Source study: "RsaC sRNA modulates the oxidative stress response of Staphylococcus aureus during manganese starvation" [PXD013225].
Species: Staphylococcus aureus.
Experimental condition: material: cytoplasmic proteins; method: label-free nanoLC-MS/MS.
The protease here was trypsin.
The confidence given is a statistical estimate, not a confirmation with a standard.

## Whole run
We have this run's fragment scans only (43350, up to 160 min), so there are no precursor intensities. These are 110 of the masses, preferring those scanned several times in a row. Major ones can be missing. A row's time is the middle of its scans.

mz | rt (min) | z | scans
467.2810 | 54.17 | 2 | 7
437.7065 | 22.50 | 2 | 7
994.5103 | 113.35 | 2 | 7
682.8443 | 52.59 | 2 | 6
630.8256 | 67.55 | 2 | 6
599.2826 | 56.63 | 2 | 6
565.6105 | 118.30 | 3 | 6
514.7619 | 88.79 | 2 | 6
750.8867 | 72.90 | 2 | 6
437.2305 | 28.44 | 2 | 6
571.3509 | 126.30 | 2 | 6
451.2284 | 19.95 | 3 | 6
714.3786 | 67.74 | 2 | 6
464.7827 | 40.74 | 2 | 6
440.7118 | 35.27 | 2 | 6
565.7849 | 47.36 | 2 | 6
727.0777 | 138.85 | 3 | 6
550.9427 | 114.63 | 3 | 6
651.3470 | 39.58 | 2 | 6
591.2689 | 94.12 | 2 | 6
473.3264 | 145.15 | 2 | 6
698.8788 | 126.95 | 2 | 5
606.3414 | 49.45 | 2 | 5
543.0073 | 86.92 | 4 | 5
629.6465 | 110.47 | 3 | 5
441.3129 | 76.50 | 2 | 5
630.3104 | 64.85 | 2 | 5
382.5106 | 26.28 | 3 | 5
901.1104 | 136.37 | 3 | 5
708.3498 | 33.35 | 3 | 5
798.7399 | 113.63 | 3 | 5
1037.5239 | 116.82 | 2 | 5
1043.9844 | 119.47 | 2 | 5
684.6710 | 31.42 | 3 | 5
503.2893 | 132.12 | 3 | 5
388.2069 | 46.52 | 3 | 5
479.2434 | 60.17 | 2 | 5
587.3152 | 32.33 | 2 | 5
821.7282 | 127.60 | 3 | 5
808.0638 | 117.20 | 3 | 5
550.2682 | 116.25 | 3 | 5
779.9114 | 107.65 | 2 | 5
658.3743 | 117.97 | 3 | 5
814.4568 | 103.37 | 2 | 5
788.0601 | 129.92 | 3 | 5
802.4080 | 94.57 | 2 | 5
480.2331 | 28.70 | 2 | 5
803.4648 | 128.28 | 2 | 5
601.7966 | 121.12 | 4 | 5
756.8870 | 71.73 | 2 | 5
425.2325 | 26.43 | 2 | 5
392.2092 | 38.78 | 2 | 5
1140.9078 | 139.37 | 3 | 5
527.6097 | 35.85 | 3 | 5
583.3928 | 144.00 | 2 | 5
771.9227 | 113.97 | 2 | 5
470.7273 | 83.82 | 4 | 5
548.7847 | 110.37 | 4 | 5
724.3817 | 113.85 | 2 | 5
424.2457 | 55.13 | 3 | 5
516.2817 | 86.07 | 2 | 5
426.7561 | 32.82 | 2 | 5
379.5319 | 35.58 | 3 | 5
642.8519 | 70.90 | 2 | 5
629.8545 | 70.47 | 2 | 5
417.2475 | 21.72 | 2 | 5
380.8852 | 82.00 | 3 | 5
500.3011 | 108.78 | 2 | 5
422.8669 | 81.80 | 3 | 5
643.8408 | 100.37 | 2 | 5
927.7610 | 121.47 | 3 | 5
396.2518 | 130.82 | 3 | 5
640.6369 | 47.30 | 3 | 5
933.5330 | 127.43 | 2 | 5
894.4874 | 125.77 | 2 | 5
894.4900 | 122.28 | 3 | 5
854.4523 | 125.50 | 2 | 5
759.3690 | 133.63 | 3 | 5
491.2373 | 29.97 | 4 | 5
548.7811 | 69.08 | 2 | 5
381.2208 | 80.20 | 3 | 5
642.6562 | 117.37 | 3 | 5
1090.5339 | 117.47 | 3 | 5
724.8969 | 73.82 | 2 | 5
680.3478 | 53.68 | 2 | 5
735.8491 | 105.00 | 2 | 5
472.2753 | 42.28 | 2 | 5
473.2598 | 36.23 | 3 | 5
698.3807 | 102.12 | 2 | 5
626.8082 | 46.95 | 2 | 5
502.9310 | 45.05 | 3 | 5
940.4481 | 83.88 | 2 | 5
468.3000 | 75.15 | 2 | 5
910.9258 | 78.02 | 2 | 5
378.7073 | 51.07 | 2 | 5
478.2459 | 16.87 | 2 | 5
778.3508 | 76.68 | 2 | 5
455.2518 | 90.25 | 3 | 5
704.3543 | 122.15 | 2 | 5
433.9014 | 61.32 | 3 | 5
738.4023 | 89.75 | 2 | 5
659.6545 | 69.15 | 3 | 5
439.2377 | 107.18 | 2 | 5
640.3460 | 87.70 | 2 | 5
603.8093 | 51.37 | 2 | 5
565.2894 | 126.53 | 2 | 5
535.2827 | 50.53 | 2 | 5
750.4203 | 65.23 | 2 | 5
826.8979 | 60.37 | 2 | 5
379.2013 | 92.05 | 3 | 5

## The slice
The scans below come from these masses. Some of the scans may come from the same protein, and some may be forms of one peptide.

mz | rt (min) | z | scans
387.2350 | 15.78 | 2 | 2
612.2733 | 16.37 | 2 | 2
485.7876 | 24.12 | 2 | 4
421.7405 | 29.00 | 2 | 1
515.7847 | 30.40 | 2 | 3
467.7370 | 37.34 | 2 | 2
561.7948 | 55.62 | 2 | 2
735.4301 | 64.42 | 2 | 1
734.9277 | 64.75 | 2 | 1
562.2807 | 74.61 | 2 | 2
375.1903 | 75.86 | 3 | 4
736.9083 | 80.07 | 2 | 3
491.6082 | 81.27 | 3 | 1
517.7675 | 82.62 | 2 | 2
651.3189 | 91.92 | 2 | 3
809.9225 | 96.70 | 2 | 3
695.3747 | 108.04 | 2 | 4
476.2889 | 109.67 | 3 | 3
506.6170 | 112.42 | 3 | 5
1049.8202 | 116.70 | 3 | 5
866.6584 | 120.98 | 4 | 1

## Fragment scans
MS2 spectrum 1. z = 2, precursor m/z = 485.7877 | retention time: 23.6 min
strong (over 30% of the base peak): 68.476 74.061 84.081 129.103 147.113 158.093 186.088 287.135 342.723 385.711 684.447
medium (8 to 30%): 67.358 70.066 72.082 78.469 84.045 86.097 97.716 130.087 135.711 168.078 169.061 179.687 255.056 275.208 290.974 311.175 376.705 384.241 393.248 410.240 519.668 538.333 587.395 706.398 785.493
Peptide: NATPGGVVKK [99%]
Source protein: Large ribosomal subunit protein uL14 (rplN, Q99S31)
Peak annotations: 70.066 = P immonium, 72.082 = V immonium, 74.061 = T immonium, 84.081 = K-NH3 immonium, 129.103 = y1-H2O, 130.087 = y1-NH3, 147.113 = y1, 158.093 = a2, 168.078 = b2-H2O, 169.061 = b2-NH3, 186.088 = b2, 275.208 = y2, 287.135 = b3, 342.723 = y7++, 384.241 = y8-H2O++, 393.248 = y8++, 410.240 = PGGVV internal, 538.333 = PGGVVK internal, 587.395 = y6, 684.447 = y7, 785.493 = y8

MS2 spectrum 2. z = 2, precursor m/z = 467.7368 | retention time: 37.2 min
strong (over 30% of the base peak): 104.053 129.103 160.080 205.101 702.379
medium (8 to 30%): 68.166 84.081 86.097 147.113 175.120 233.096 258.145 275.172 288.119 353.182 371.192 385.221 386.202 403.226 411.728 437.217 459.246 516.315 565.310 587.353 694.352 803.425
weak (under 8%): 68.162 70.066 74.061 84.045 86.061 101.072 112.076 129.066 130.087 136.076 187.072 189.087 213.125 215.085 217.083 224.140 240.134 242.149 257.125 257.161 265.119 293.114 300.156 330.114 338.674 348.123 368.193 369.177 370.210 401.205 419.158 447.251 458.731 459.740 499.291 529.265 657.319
Peptide: MTDALQQK [99%]
Source protein: Uncharacterized protein (GAY51_05125, A0A6A9GT12)
Peak annotations: 74.061 = T immonium, 84.045 = Q-NH3 immonium, 84.081 = K-NH3 immonium, 86.097 = L/I immonium, 101.072 = Q immonium, 104.053 = M immonium, 129.103 = y1-H2O, 130.087 = y1-NH3, 147.113 = y1, 187.072 = DA internal, 189.087 = TD-CO internal, 205.101 = a2, 215.085 = b2-H2O, 217.083 = TD internal, 233.096 = b2, 242.149 = LQ internal, 257.125 = QQ internal, 257.161 = y2-H2O, 258.145 = y2-NH3, 275.172 = y2, 288.119 = TDA internal, 300.156 = DAL internal, 330.114 = b3-H2O, 348.123 = b3, 370.210 = LQQ internal, 385.221 = y3-H2O, 386.202 = y3-NH3, 401.205 = TDAL internal, 403.226 = y3, 419.158 = b4, 458.731 = parent-H2O++, 499.291 = y4-NH3, 516.315 = y4, 587.353 = y5, 702.379 = y6, 803.425 = y7

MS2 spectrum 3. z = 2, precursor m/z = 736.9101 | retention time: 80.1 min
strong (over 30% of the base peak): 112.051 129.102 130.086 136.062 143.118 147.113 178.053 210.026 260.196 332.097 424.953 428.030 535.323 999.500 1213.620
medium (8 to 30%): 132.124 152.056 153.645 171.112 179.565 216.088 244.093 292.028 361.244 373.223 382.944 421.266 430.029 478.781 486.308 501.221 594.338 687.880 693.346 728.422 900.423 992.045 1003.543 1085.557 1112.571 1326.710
Peptide: VADNSGAREVLTIK [99%]
Source protein: Large ribosomal subunit protein uL14 (rplN, Q99S31)
Peak annotations: 129.102 = y1-H2O, 130.086 = y1-NH3, 143.118 = a2, 147.113 = y1, 171.112 = b2, 260.196 = y2, 361.244 = y3, 421.266 = y7-NH3++, 594.338 = y11++, 900.423 = b9, 999.500 = b10, 1112.571 = b11, 1213.620 = b12, 1326.710 = b13

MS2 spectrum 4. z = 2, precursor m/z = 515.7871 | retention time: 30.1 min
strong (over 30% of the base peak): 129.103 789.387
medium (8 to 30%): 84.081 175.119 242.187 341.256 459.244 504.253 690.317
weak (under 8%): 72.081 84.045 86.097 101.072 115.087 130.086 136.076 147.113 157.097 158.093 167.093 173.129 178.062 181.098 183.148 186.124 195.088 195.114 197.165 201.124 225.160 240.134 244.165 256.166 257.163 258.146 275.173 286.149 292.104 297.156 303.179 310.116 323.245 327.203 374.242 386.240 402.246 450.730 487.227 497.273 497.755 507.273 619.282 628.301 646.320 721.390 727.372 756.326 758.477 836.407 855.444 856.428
Peptide: LKVADNSGAR [99%]
Source protein: Large ribosomal subunit protein uL14 (rplN, Q99S31)
Peak annotations: 72.081 = V immonium, 84.081 = K-NH3 immonium, 86.097 = L/I immonium, 158.093 = y1-NH3, 175.119 = y1, 225.160 = b2-NH3, 242.187 = b2, 286.149 = y3-NH3, 303.179 = y3, 323.245 = b3-H2O, 341.256 = b3, 450.730 = y9-NH3++, 459.244 = y9++, 487.227 = y5-NH3, 504.253 = y5, 507.273 = parent-NH3++, 619.282 = y6, 690.317 = y7, 789.387 = y8
Looks chimeric with: GVAREDVQR/2 at m/z 515.28, with 157.097 = b2, 402.246 = y3, 628.301 = b6, 646.320 = y5, 727.372 = b7

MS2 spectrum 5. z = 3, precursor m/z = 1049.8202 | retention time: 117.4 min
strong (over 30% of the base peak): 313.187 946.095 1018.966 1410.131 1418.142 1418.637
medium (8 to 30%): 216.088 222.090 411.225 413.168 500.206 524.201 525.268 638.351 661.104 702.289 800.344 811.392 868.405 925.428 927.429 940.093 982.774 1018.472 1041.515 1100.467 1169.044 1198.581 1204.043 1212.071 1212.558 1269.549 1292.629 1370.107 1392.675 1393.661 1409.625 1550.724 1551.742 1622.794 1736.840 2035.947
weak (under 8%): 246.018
Peptide: LAQPGEESSNVWNNAGTGHSALC[+57.0215]ELNYTK [99%]
Source protein: Probable malate:quinone oxidoreductase 1 (mqo1, P65421)
Peak annotations: 313.187 = b3, 411.225 = y3, 413.168 = PGEE internal, 525.268 = y4, 638.351 = y5, 811.392 = y15++, 868.405 = y16++, 925.428 = y17++, 927.429 = y7, 1018.472 = y18++, 1018.966 = b20++, 1198.581 = y10, 1212.071 = y22++, 1392.675 = y12, 1409.625 = y26-NH3++, 1410.131 = y26-NH3++ M+1, 1418.142 = y26++, 1418.637 = y26++ M+1, 1550.724 = y14, 2035.947 = y18

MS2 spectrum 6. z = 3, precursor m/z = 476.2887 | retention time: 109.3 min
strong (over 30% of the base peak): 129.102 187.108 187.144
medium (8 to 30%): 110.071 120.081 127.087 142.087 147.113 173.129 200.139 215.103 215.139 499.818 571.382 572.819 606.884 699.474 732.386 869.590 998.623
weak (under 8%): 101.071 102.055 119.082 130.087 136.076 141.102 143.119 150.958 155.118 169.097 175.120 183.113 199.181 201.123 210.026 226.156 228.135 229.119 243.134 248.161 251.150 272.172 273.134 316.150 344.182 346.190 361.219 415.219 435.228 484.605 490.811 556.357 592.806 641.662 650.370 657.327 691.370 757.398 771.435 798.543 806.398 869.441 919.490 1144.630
Peptide: DVTIEAVKPLLTK [99%]
Source protein: Molybdenum cofactor biosynthesis protein B (moaB, P65406)
Peak annotations: 102.055 = E immonium, 129.102 = y1-H2O, 130.087 = y1-NH3, 147.113 = y1, 187.108 = a2, 215.103 = b2, 248.161 = y2, 316.150 = b3, 344.182 = TIE internal, 415.219 = TIEA internal, 490.811 = y9-H2O++, 499.818 = y9++, 556.357 = y10++, 571.382 = y5, 606.884 = y11++, 699.474 = y6, 798.543 = y7, 869.590 = y8, 998.623 = y9
Looks chimeric with: NITQDQDIHAVPKLDSKDVSR/5 at m/z 476.65, with 175.120 = y1, 228.135 = b2, 361.219 = y3, 691.370 = y6, 806.398 = y7, 919.490 = y8, 1144.630 = y10

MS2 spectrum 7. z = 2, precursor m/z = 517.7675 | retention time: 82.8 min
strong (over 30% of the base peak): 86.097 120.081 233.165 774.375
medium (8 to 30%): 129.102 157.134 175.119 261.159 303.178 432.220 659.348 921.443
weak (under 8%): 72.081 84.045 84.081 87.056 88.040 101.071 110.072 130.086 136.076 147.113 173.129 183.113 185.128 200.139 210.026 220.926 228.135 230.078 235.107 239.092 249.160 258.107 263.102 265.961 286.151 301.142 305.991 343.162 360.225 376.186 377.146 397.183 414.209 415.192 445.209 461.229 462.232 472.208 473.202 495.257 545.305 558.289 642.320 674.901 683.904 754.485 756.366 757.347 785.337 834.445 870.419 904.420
Peptide: LFDNLEQR [99%]
Source protein: a variant or close relative of Probable malate:quinone oxidoreductase 1 (mqo1, P65421)
Peak annotations: 84.045 = E-H2O immonium, 86.097 = L/I immonium, 87.056 = N immonium, 88.040 = D immonium, 101.071 = Q immonium, 120.081 = F immonium, 175.119 = y1, 200.139 = NL-CO internal, 228.135 = NL internal, 230.078 = DN internal, 233.165 = a2, 235.107 = FD-CO internal, 258.107 = EQ internal, 261.159 = b2, 263.102 = FD internal, 286.151 = y2-NH3, 303.178 = y2, 343.162 = DNL internal, 376.186 = b3, 377.146 = FDN internal, 414.209 = y3-H2O, 415.192 = y3-NH3, 432.220 = y3, 461.229 = y7++, 472.208 = DNLE internal, 473.202 = b4-NH3, 545.305 = y4, 642.320 = y5-NH3, 659.348 = y5, 756.366 = y6-H2O, 757.347 = y6-NH3, 774.375 = y6, 904.420 = y7-NH3, 921.443 = y7

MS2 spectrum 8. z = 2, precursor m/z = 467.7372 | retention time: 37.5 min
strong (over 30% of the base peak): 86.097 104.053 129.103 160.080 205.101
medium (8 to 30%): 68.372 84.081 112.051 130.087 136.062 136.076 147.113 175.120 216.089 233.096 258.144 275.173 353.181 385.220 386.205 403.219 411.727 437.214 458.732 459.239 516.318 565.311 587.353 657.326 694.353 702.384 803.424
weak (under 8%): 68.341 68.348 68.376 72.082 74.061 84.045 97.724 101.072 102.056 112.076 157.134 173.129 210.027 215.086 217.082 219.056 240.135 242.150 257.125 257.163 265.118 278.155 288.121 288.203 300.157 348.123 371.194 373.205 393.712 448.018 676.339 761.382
The same precursor as scan 2 and at about the same time. Recurring here: scan 2's b2, b3, y1, y2, y4, y5, y6 and y7.
Peptide: MTDALQQK [99%]
Source protein: Uncharacterized protein (GAY51_05125, A0A6A9GT12)
Peak annotations: 74.061 = T immonium, 84.045 = Q-NH3 immonium, 84.081 = K-NH3 immonium, 86.097 = L/I immonium, 101.072 = Q immonium, 104.053 = M immonium, 129.103 = y1-H2O, 130.087 = y1-NH3, 147.113 = y1, 205.101 = a2, 215.086 = b2-H2O, 233.096 = b2, 257.163 = y2-H2O, 258.144 = y2-NH3, 275.173 = y2, 288.121 = TDA internal, 300.157 = DAL internal, 348.123 = b3, 385.220 = y3-H2O, 386.205 = y3-NH3, 458.732 = parent-H2O++, 516.318 = y4, 587.353 = y5, 702.384 = y6, 803.424 = y7

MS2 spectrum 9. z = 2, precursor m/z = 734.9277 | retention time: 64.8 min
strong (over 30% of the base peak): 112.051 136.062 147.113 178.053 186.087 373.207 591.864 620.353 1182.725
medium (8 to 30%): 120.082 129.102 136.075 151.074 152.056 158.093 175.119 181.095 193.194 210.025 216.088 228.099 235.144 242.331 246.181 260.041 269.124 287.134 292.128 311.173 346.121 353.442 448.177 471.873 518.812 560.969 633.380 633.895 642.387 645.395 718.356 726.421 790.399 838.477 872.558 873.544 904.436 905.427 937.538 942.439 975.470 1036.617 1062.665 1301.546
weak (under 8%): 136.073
Against scan 1, the neutral mass is about 498.28 Da heavier. The peaks in common include that scan's b2, b3 and y1. Shifted by that mass, divided by the ion's charge: scan 1's y7 to 1182.725 (y12 here), y7++ to 591.864 (y12++ here), y8++ to 642.387 (y13++ here).
Peptide: NATPGGVVKKGDVVK [90%]
Source protein: Large ribosomal subunit protein uL14 (rplN, Q99S31)
Peak annotations: 129.102 = y1-H2O, 147.113 = y1, 158.093 = a2, 186.087 = b2, 246.181 = y2, 269.124 = b3-H2O, 287.134 = b3, 311.173 = PGGV internal, 591.864 = y12++, 633.380 = y13-H2O++, 642.387 = y13++, 645.395 = y6, 726.421 = parent-NH3++, 872.558 = y8, 1182.725 = y12

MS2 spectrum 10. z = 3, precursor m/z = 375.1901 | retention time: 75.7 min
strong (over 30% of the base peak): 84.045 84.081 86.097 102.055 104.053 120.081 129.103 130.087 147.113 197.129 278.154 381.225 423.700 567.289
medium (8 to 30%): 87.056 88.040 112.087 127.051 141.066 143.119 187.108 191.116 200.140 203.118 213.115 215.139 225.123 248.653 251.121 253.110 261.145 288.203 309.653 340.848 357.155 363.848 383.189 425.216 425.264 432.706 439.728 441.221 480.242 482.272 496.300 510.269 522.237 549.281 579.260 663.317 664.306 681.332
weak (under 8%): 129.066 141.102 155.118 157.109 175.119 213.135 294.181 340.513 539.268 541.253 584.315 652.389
Peptide: ELREGNFMK [99%]
Source protein: Large ribosomal subunit protein uL14 (rplN, Q99S31)
Peak annotations: 84.045 = E-H2O immonium, 84.081 = K-NH3 immonium, 86.097 = L/I immonium, 87.056 = N immonium, 102.055 = a1, 104.053 = M immonium, 112.087 = R-NH3 immonium, 120.081 = F immonium, 129.103 = y1-H2O, 130.087 = y1-NH3, 147.113 = y1, 191.116 = b3-H2O++, 213.115 = y3++, 215.139 = a2, 225.123 = b2-H2O, 278.154 = y2, 381.225 = b3-H2O, 425.216 = y3, 432.706 = y7-NH3++, 441.221 = y7++, 510.269 = b4-H2O, 522.237 = y4-NH3, 539.268 = y4, 567.289 = b5-H2O, 579.260 = y5-NH3, 681.332 = b6-H2O

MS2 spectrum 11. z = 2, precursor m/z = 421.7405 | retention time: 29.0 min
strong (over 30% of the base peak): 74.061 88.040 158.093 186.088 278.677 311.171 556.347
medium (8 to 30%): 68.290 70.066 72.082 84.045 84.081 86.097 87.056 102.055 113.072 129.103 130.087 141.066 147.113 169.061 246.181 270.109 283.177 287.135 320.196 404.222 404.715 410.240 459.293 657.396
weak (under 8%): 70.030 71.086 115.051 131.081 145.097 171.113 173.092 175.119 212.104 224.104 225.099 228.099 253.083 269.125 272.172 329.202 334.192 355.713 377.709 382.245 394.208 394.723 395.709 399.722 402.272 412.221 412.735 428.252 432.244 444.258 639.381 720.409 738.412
Against scan 1, this peptide measures about 128.09 Da lighter. Shared peaks include scan 1's b2, b3 and y1. Shifted by that mass, divided by the ion's charge: scan 1's y6 to 459.293 (y5 here), y7 to 556.347 (y6 here), y7++ to 278.677 (y6++ here), y8 to 657.396 (y7 here), y8++ to 329.202 (y7++ here).
Peptide: NATPGGVVK [99%]
Source protein: Large ribosomal subunit protein uL14 (rplN, Q99S31)
Peak annotations: 70.066 = P immonium, 72.082 = V immonium, 74.061 = T immonium, 84.081 = K-NH3 immonium, 87.056 = a1, 115.051 = GG internal, 129.103 = y1-H2O, 130.087 = y1-NH3, 145.097 = AT-CO internal, 147.113 = y1, 158.093 = a2, 169.061 = b2-NH3, 173.092 = AT internal, 186.088 = b2, 212.104 = PGG internal, 246.181 = y2, 269.125 = b3-H2O, 270.109 = b3-NH3, 278.677 = y6++, 287.135 = b3, 311.171 = PGGV internal, 320.196 = y7-H2O++, 329.202 = y7++, 355.713 = y8-H2O++, 402.272 = y4, 410.240 = PGGVV internal, 412.735 = parent-H2O++, 459.293 = y5, 556.347 = y6, 639.381 = y7-H2O, 657.396 = y7

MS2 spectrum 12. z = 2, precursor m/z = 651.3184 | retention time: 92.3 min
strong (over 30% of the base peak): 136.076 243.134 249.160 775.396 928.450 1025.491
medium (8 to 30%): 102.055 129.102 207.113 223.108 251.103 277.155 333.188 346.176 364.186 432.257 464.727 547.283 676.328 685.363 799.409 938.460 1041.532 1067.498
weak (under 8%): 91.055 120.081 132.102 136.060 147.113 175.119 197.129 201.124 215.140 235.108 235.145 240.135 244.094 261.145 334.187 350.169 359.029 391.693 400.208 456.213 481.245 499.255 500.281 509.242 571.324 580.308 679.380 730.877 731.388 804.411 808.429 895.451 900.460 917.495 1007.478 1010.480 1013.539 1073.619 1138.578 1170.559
Peptide: YLSYVEDVGTR [90%]
Source protein: Molybdenum cofactor biosynthesis protein B (moaB, P65406)
Peak annotations: 102.055 = E immonium, 136.076 = Y immonium, 175.119 = y1, 201.124 = LS internal, 223.108 = SY-CO internal, 249.160 = a2, 251.103 = SY internal, 277.155 = b2, 333.188 = y3, 346.176 = b3-H2O, 350.169 = SYV internal, 364.186 = b3, 432.257 = y4, 509.242 = b4-H2O, 547.283 = y5, 676.328 = y6, 775.396 = y7, 938.460 = y8, 1007.478 = y9-H2O, 1025.491 = y9, 1138.578 = y10
Looks chimeric with: RITEANNEIEL/2 at m/z 651.34, with 132.102 = y1, 261.145 = y2, 500.281 = b4, 571.324 = b5, 685.363 = b6, 799.409 = b7, 928.450 = b8, 1041.532 = b9

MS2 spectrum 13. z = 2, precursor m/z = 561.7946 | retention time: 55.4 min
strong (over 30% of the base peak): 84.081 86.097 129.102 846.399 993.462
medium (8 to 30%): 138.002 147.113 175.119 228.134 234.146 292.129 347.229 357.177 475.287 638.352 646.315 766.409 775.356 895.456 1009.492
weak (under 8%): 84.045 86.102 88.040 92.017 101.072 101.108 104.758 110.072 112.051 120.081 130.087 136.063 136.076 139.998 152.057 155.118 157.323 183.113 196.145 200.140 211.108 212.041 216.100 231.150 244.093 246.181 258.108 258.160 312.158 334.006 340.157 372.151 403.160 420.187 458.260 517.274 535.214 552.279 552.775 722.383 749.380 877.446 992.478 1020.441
Peptide: INEQYQISK [99%]
Source protein: Probable malate:quinone oxidoreductase 1 (mqo1, P65421)
Peak annotations: 84.045 = E-H2O immonium, 84.081 = K-NH3 immonium, 86.097 = L/I immonium, 101.072 = Q immonium, 101.108 = K immonium, 129.102 = y1-H2O, 130.087 = y1-NH3, 136.076 = Y immonium, 147.113 = y1, 200.140 = a2, 211.108 = b2-NH3, 228.134 = b2, 234.146 = y2, 347.229 = y3, 357.177 = b3, 372.151 = NEQ internal, 420.187 = QYQ internal, 458.260 = y4-NH3, 475.287 = y4, 535.214 = NEQY internal, 638.352 = y5, 749.380 = y6-NH3, 766.409 = y6, 877.446 = y7-H2O, 895.456 = y7, 992.478 = y8-NH3, 1009.492 = y8
Looks chimeric with: KFAEEENVR/2 at m/z 561.28, with 175.119 = y1, 517.274 = y4, 646.315 = y5, 775.356 = y6, 846.399 = y7, 993.462 = y8

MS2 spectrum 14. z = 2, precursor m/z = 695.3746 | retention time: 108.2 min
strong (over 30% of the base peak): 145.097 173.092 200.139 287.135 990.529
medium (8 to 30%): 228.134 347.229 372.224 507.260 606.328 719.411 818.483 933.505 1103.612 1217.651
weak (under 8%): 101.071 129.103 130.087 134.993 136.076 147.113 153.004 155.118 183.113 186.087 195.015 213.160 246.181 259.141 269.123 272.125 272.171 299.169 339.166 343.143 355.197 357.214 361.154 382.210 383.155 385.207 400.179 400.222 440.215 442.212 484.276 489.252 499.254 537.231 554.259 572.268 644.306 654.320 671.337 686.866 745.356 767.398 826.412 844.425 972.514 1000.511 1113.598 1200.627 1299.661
Peptide: TANIGDVIVC[+57.0215]TVK [99%]
Source protein: Large ribosomal subunit protein uL14 (rplN, Q99S31)
Peak annotations: 129.103 = y1-H2O, 130.087 = y1-NH3, 145.097 = a2, 147.113 = y1, 173.092 = b2, 186.087 = AN internal, 200.139 = NI-CO internal, 213.160 = VI internal, 228.134 = NI internal, 246.181 = y2, 259.141 = a3, 269.123 = b3-H2O, 272.125 = GDV internal, 287.135 = b3, 299.169 = ANI internal, 343.143 = VC[+57.0215]T-H2O internal, 347.229 = y3, 361.154 = VC[+57.0215]T internal, 372.224 = a4, 382.210 = b4-H2O, 385.207 = IGDV internal, 400.222 = b4, 440.215 = b5-NH3, 489.252 = y4-H2O, 507.260 = y4, 554.259 = b6-H2O, 572.268 = b6, 606.328 = y5, 671.337 = b7, 686.866 = parent-NH3++, 719.411 = y6, 767.398 = b8-NH3, 818.483 = y7, 933.505 = y8, 972.514 = y9-H2O, 990.529 = y9, 1103.612 = y10, 1200.627 = y11-NH3, 1217.651 = y11

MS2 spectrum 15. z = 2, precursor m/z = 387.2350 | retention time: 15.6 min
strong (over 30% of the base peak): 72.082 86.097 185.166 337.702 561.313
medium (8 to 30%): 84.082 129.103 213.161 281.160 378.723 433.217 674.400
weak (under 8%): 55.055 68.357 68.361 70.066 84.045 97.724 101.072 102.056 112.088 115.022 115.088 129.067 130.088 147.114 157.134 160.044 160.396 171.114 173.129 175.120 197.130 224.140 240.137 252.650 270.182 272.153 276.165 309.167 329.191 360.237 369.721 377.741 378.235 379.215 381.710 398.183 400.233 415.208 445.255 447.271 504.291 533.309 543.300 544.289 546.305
Peptide: VLGGSGRK [99%]
Source protein: Large ribosomal subunit protein uL14 (rplN, Q99S31)
Peak annotations: 72.082 = V immonium, 84.082 = K-NH3 immonium, 86.097 = L/I immonium, 112.088 = R-NH3 immonium, 129.103 = y1-H2O, 130.088 = y1-NH3, 147.114 = y1, 171.114 = LG internal, 185.166 = a2, 213.161 = b2, 224.140 = y4++, 252.650 = y5++, 270.182 = b3, 272.153 = y6-H2O++, 281.160 = y6++, 329.191 = y7-NH3++, 337.702 = y7++, 360.237 = y3, 378.235 = parent-H2O++, 378.723 = parent-NH3++, 447.271 = y4, 504.291 = y5, 543.300 = y6-H2O, 544.289 = y6-NH3, 561.313 = y6, 674.400 = y7

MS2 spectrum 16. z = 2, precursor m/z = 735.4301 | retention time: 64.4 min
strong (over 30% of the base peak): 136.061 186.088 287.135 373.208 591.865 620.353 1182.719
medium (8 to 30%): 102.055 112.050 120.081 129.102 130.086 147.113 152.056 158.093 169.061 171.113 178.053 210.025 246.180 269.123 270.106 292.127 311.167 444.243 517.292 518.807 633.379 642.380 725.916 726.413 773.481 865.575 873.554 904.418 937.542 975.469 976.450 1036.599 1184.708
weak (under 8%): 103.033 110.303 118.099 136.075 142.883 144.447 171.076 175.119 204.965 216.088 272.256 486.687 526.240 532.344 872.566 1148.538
Peptide: NATPGGVVKKGDVVK isolated at M+1 [99%]
Source protein: Large ribosomal subunit protein uL14 (rplN, Q99S31)
Peak annotations: 129.102 = y1-H2O, 130.086 = y1-NH3, 147.113 = y1, 158.093 = a2, 169.061 = b2-NH3, 186.088 = b2, 246.180 = y2, 269.123 = b3-H2O, 270.106 = b3-NH3, 287.135 = b3, 517.292 = y5, 591.865 = y12++, 633.379 = y13-H2O++, 642.380 = y13++, 725.916 = parent-H2O++, 726.413 = parent-NH3++, 773.481 = y7, 872.566 = y8, 1182.719 = y12

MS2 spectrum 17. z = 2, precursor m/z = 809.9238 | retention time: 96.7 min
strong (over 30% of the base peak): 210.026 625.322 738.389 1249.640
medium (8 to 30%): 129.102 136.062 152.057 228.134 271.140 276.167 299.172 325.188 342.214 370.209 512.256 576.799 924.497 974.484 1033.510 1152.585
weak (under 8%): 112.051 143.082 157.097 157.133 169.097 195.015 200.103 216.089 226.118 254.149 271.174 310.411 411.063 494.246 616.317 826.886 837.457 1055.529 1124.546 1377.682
Peptide: AAVGAPPMSVPHLDTR [99%]
Source protein: Probable malate:quinone oxidoreductase 1 (mqo1, P65421)
Peak annotations: 129.102 = VG-CO internal, 143.082 = b2, 157.097 = VG internal, 169.097 = AP internal, 226.118 = GAP internal, 228.134 = AVG internal, 276.167 = y2, 299.172 = b4, 325.188 = VGAP internal, 342.214 = a5, 370.209 = b5, 512.256 = PPMSV internal, 576.799 = y10++, 616.317 = y11-H2O++, 625.322 = y11++, 738.389 = y6, 837.457 = y7, 924.497 = y8, 1055.529 = y9, 1152.585 = y10, 1249.640 = y11, 1377.682 = y13

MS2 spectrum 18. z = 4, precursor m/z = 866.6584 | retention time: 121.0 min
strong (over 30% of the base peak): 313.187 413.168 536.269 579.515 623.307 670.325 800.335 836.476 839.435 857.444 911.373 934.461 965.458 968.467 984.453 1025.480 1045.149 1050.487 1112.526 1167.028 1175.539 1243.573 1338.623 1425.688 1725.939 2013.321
Peptide: LAQPGEESSNVWNNAGTGHSALC[+57.0215]ELNYTKEGK isolated at M+2 [60%]
Source protein: Probable malate:quinone oxidoreductase 1 (mqo1, P65421), if the peptide is right
Peak annotations: 313.187 = b3, 413.168 = PGEE internal, 839.435 = y7, 968.467 = y18++, 1025.480 = y19++, 1050.487 = y29+++, 1112.526 = b11, 1167.028 = y21-NH3++, 1175.539 = y21++, 1425.688 = y12

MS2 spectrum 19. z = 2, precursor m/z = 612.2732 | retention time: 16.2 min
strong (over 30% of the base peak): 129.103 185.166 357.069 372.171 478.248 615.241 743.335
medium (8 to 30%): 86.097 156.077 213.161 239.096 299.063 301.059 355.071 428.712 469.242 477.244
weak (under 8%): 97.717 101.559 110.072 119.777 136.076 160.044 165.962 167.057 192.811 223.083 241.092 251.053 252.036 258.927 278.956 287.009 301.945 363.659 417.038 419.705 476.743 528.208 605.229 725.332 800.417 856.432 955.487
Peptide: no reliable match

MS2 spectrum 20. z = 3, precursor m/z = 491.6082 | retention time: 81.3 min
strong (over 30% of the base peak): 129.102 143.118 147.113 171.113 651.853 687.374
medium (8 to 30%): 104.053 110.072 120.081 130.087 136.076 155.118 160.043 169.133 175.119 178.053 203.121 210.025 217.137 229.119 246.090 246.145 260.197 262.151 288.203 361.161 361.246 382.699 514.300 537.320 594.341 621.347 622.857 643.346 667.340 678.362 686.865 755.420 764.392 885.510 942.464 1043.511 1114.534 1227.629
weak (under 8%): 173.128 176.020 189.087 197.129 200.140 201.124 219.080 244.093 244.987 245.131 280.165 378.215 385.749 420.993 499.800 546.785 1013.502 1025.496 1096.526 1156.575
Same neutral mass as scan 3, at another charge. Shared peaks include scan 3's b2, y1, y2, y3 and y11++.
Peptide: VADNSGAREVLTIK [99%]
Source protein: Large ribosomal subunit protein uL14 (rplN, Q99S31)
Peak annotations: 129.102 = y1-H2O, 130.087 = y1-NH3, 143.118 = a2, 147.113 = y1, 171.113 = b2, 260.197 = y2, 361.246 = y3, 537.320 = y10++, 594.341 = y11++, 643.346 = y12-NH3++, 651.853 = y12++, 678.362 = y13-H2O++, 687.374 = y13++

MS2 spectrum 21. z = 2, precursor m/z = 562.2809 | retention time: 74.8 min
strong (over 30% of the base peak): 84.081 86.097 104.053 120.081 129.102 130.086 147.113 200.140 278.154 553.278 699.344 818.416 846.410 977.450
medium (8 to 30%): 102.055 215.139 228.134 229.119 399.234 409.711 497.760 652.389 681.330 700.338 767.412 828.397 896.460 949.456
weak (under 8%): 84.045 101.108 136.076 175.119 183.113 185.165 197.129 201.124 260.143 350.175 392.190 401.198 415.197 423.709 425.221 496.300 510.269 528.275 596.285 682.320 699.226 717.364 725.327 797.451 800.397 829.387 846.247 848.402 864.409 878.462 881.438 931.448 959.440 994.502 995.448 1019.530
Same neutral mass as scan 10, in a different charge state. Shared peaks include that scan's y1, y2 and y3.
Peptide: ELREGNFMK [99%]
Source protein: Large ribosomal subunit protein uL14 (rplN, Q99S31)
Peak annotations: 84.045 = E-H2O immonium, 84.081 = K-NH3 immonium, 86.097 = L/I immonium, 101.108 = K immonium, 102.055 = a1, 104.053 = M immonium, 120.081 = F immonium, 129.102 = y1-H2O, 130.086 = y1-NH3, 147.113 = y1, 215.139 = a2, 260.143 = y2-H2O, 278.154 = y2, 350.175 = b6++, 399.234 = b3, 415.197 = b7-NH3++, 423.709 = b7++, 425.221 = y3, 497.760 = y8++, 510.269 = b4-H2O, 528.275 = b4, 553.278 = parent-H2O++, 596.285 = y5, 681.330 = b6-H2O, 682.320 = b6-NH3, 699.344 = b6, 725.327 = y6, 818.416 = a7, 828.397 = b7-H2O, 829.387 = b7-NH3, 846.410 = b7, 864.409 = y7-NH3, 881.438 = y7, 949.456 = a8, 959.440 = b8-H2O, 977.450 = b8

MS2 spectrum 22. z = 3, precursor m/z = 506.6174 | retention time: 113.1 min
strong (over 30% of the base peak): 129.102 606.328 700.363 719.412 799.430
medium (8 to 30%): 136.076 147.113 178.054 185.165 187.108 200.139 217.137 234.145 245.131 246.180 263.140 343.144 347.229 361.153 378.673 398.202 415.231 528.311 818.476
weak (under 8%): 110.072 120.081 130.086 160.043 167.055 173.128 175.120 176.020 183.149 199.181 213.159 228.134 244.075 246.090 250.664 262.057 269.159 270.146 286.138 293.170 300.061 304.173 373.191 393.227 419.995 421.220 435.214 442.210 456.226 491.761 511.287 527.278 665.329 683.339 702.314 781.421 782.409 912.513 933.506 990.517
Against scan 14, this peptide measures about 128.10 Da heavier. Shared peaks include scan 14's y1, y2, y3, y5, y6, y7, y8 and y9. Moved by the same mass: scan 14's b3 to 415.231 (b4 here), b4 to 528.311 (b5 here), b6 to 700.363 (b7 here), b7 to 799.430 (b8 here).
Peptide: KTANIGDVIVC[+57.0215]TVK [99%]
Source protein: Large ribosomal subunit protein uL14 (rplN, Q99S31)
Peak annotations: 129.102 = y1-H2O, 130.086 = y1-NH3, 147.113 = y1, 185.165 = VI-CO internal, 200.139 = NI-CO internal, 213.159 = VI internal, 228.134 = NI internal, 245.131 = y4-H2O++, 246.180 = y2, 286.138 = IGD internal, 293.170 = b6++, 343.144 = VC[+57.0215]T-H2O internal, 347.229 = y3, 361.153 = VC[+57.0215]T internal, 373.191 = IVC[+57.0215] internal, 398.202 = b4-NH3, 415.231 = b4, 511.287 = b5-NH3, 528.311 = b5, 606.328 = y5, 683.339 = b7-NH3, 700.363 = b7, 719.412 = y6, 781.421 = b8-H2O, 782.409 = b8-NH3, 799.430 = b8, 818.476 = y7, 912.513 = b9, 933.506 = y8, 990.517 = y9

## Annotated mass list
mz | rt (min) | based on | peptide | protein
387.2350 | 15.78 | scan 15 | VLGGSGRK | rplN
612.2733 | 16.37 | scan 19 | not assigned | -
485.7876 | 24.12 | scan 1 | NATPGGVVKK | rplN
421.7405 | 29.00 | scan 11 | NATPGGVVK | rplN
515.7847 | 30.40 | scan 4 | LKVADNSGAR | rplN
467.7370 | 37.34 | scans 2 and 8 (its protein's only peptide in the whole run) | MTDALQQK | Uncharacterized protein (A0A6A9GT12) (rests on one peptide)
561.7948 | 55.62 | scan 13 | INEQYQISK | mqo1
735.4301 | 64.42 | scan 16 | NATPGGVVKKGDVVK isolated at M+1 | rplN
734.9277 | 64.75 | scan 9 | NATPGGVVKKGDVVK | rplN
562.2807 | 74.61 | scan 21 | ELREGNFMK | rplN
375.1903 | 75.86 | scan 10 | ELREGNFMK | rplN
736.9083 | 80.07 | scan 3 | VADNSGAREVLTIK | rplN
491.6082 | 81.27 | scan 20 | VADNSGAREVLTIK | rplN
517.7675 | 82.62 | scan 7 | LFDNLEQR | a variant or close relative of mqo1
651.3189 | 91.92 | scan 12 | YLSYVEDVGTR | moaB
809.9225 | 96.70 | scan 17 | AAVGAPPMSVPHLDTR | mqo1
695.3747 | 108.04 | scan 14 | TANIGDVIVC[+57.0215]TVK | rplN
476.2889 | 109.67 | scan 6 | DVTIEAVKPLLTK | moaB
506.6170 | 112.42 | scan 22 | KTANIGDVIVC[+57.0215]TVK | rplN
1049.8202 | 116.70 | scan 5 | LAQPGEESSNVWNNAGTGHSALC[+57.0215]ELNYTK | mqo1
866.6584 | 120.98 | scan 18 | LAQPGEESSNVWNNAGTGHSALC[+57.0215]ELNYTKEGK isolated at M+2 (uncertain) | mqo1, if the peptide is right

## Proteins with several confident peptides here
- Scans 1, 3, 4, 9, 10, 11, 14, 15, 16, 20, 21 and 22: 9 peptides of Large ribosomal subunit protein uL14 (rplN, Q99S31). These scans cover residues 8-59 and 105-113 of its 122 residues.
- Scans 5, 7, 13 and 17: 4 peptides of Probable malate:quinone oxidoreductase 1 (mqo1, P65421) or of its close relatives. Scan 18 may belong here too.
- Scans 6 and 12: 2 peptides of Molybdenum cofactor biosynthesis protein B (moaB, P65406). These scans cover residues 88-100 and 111-121 of its 168 residues.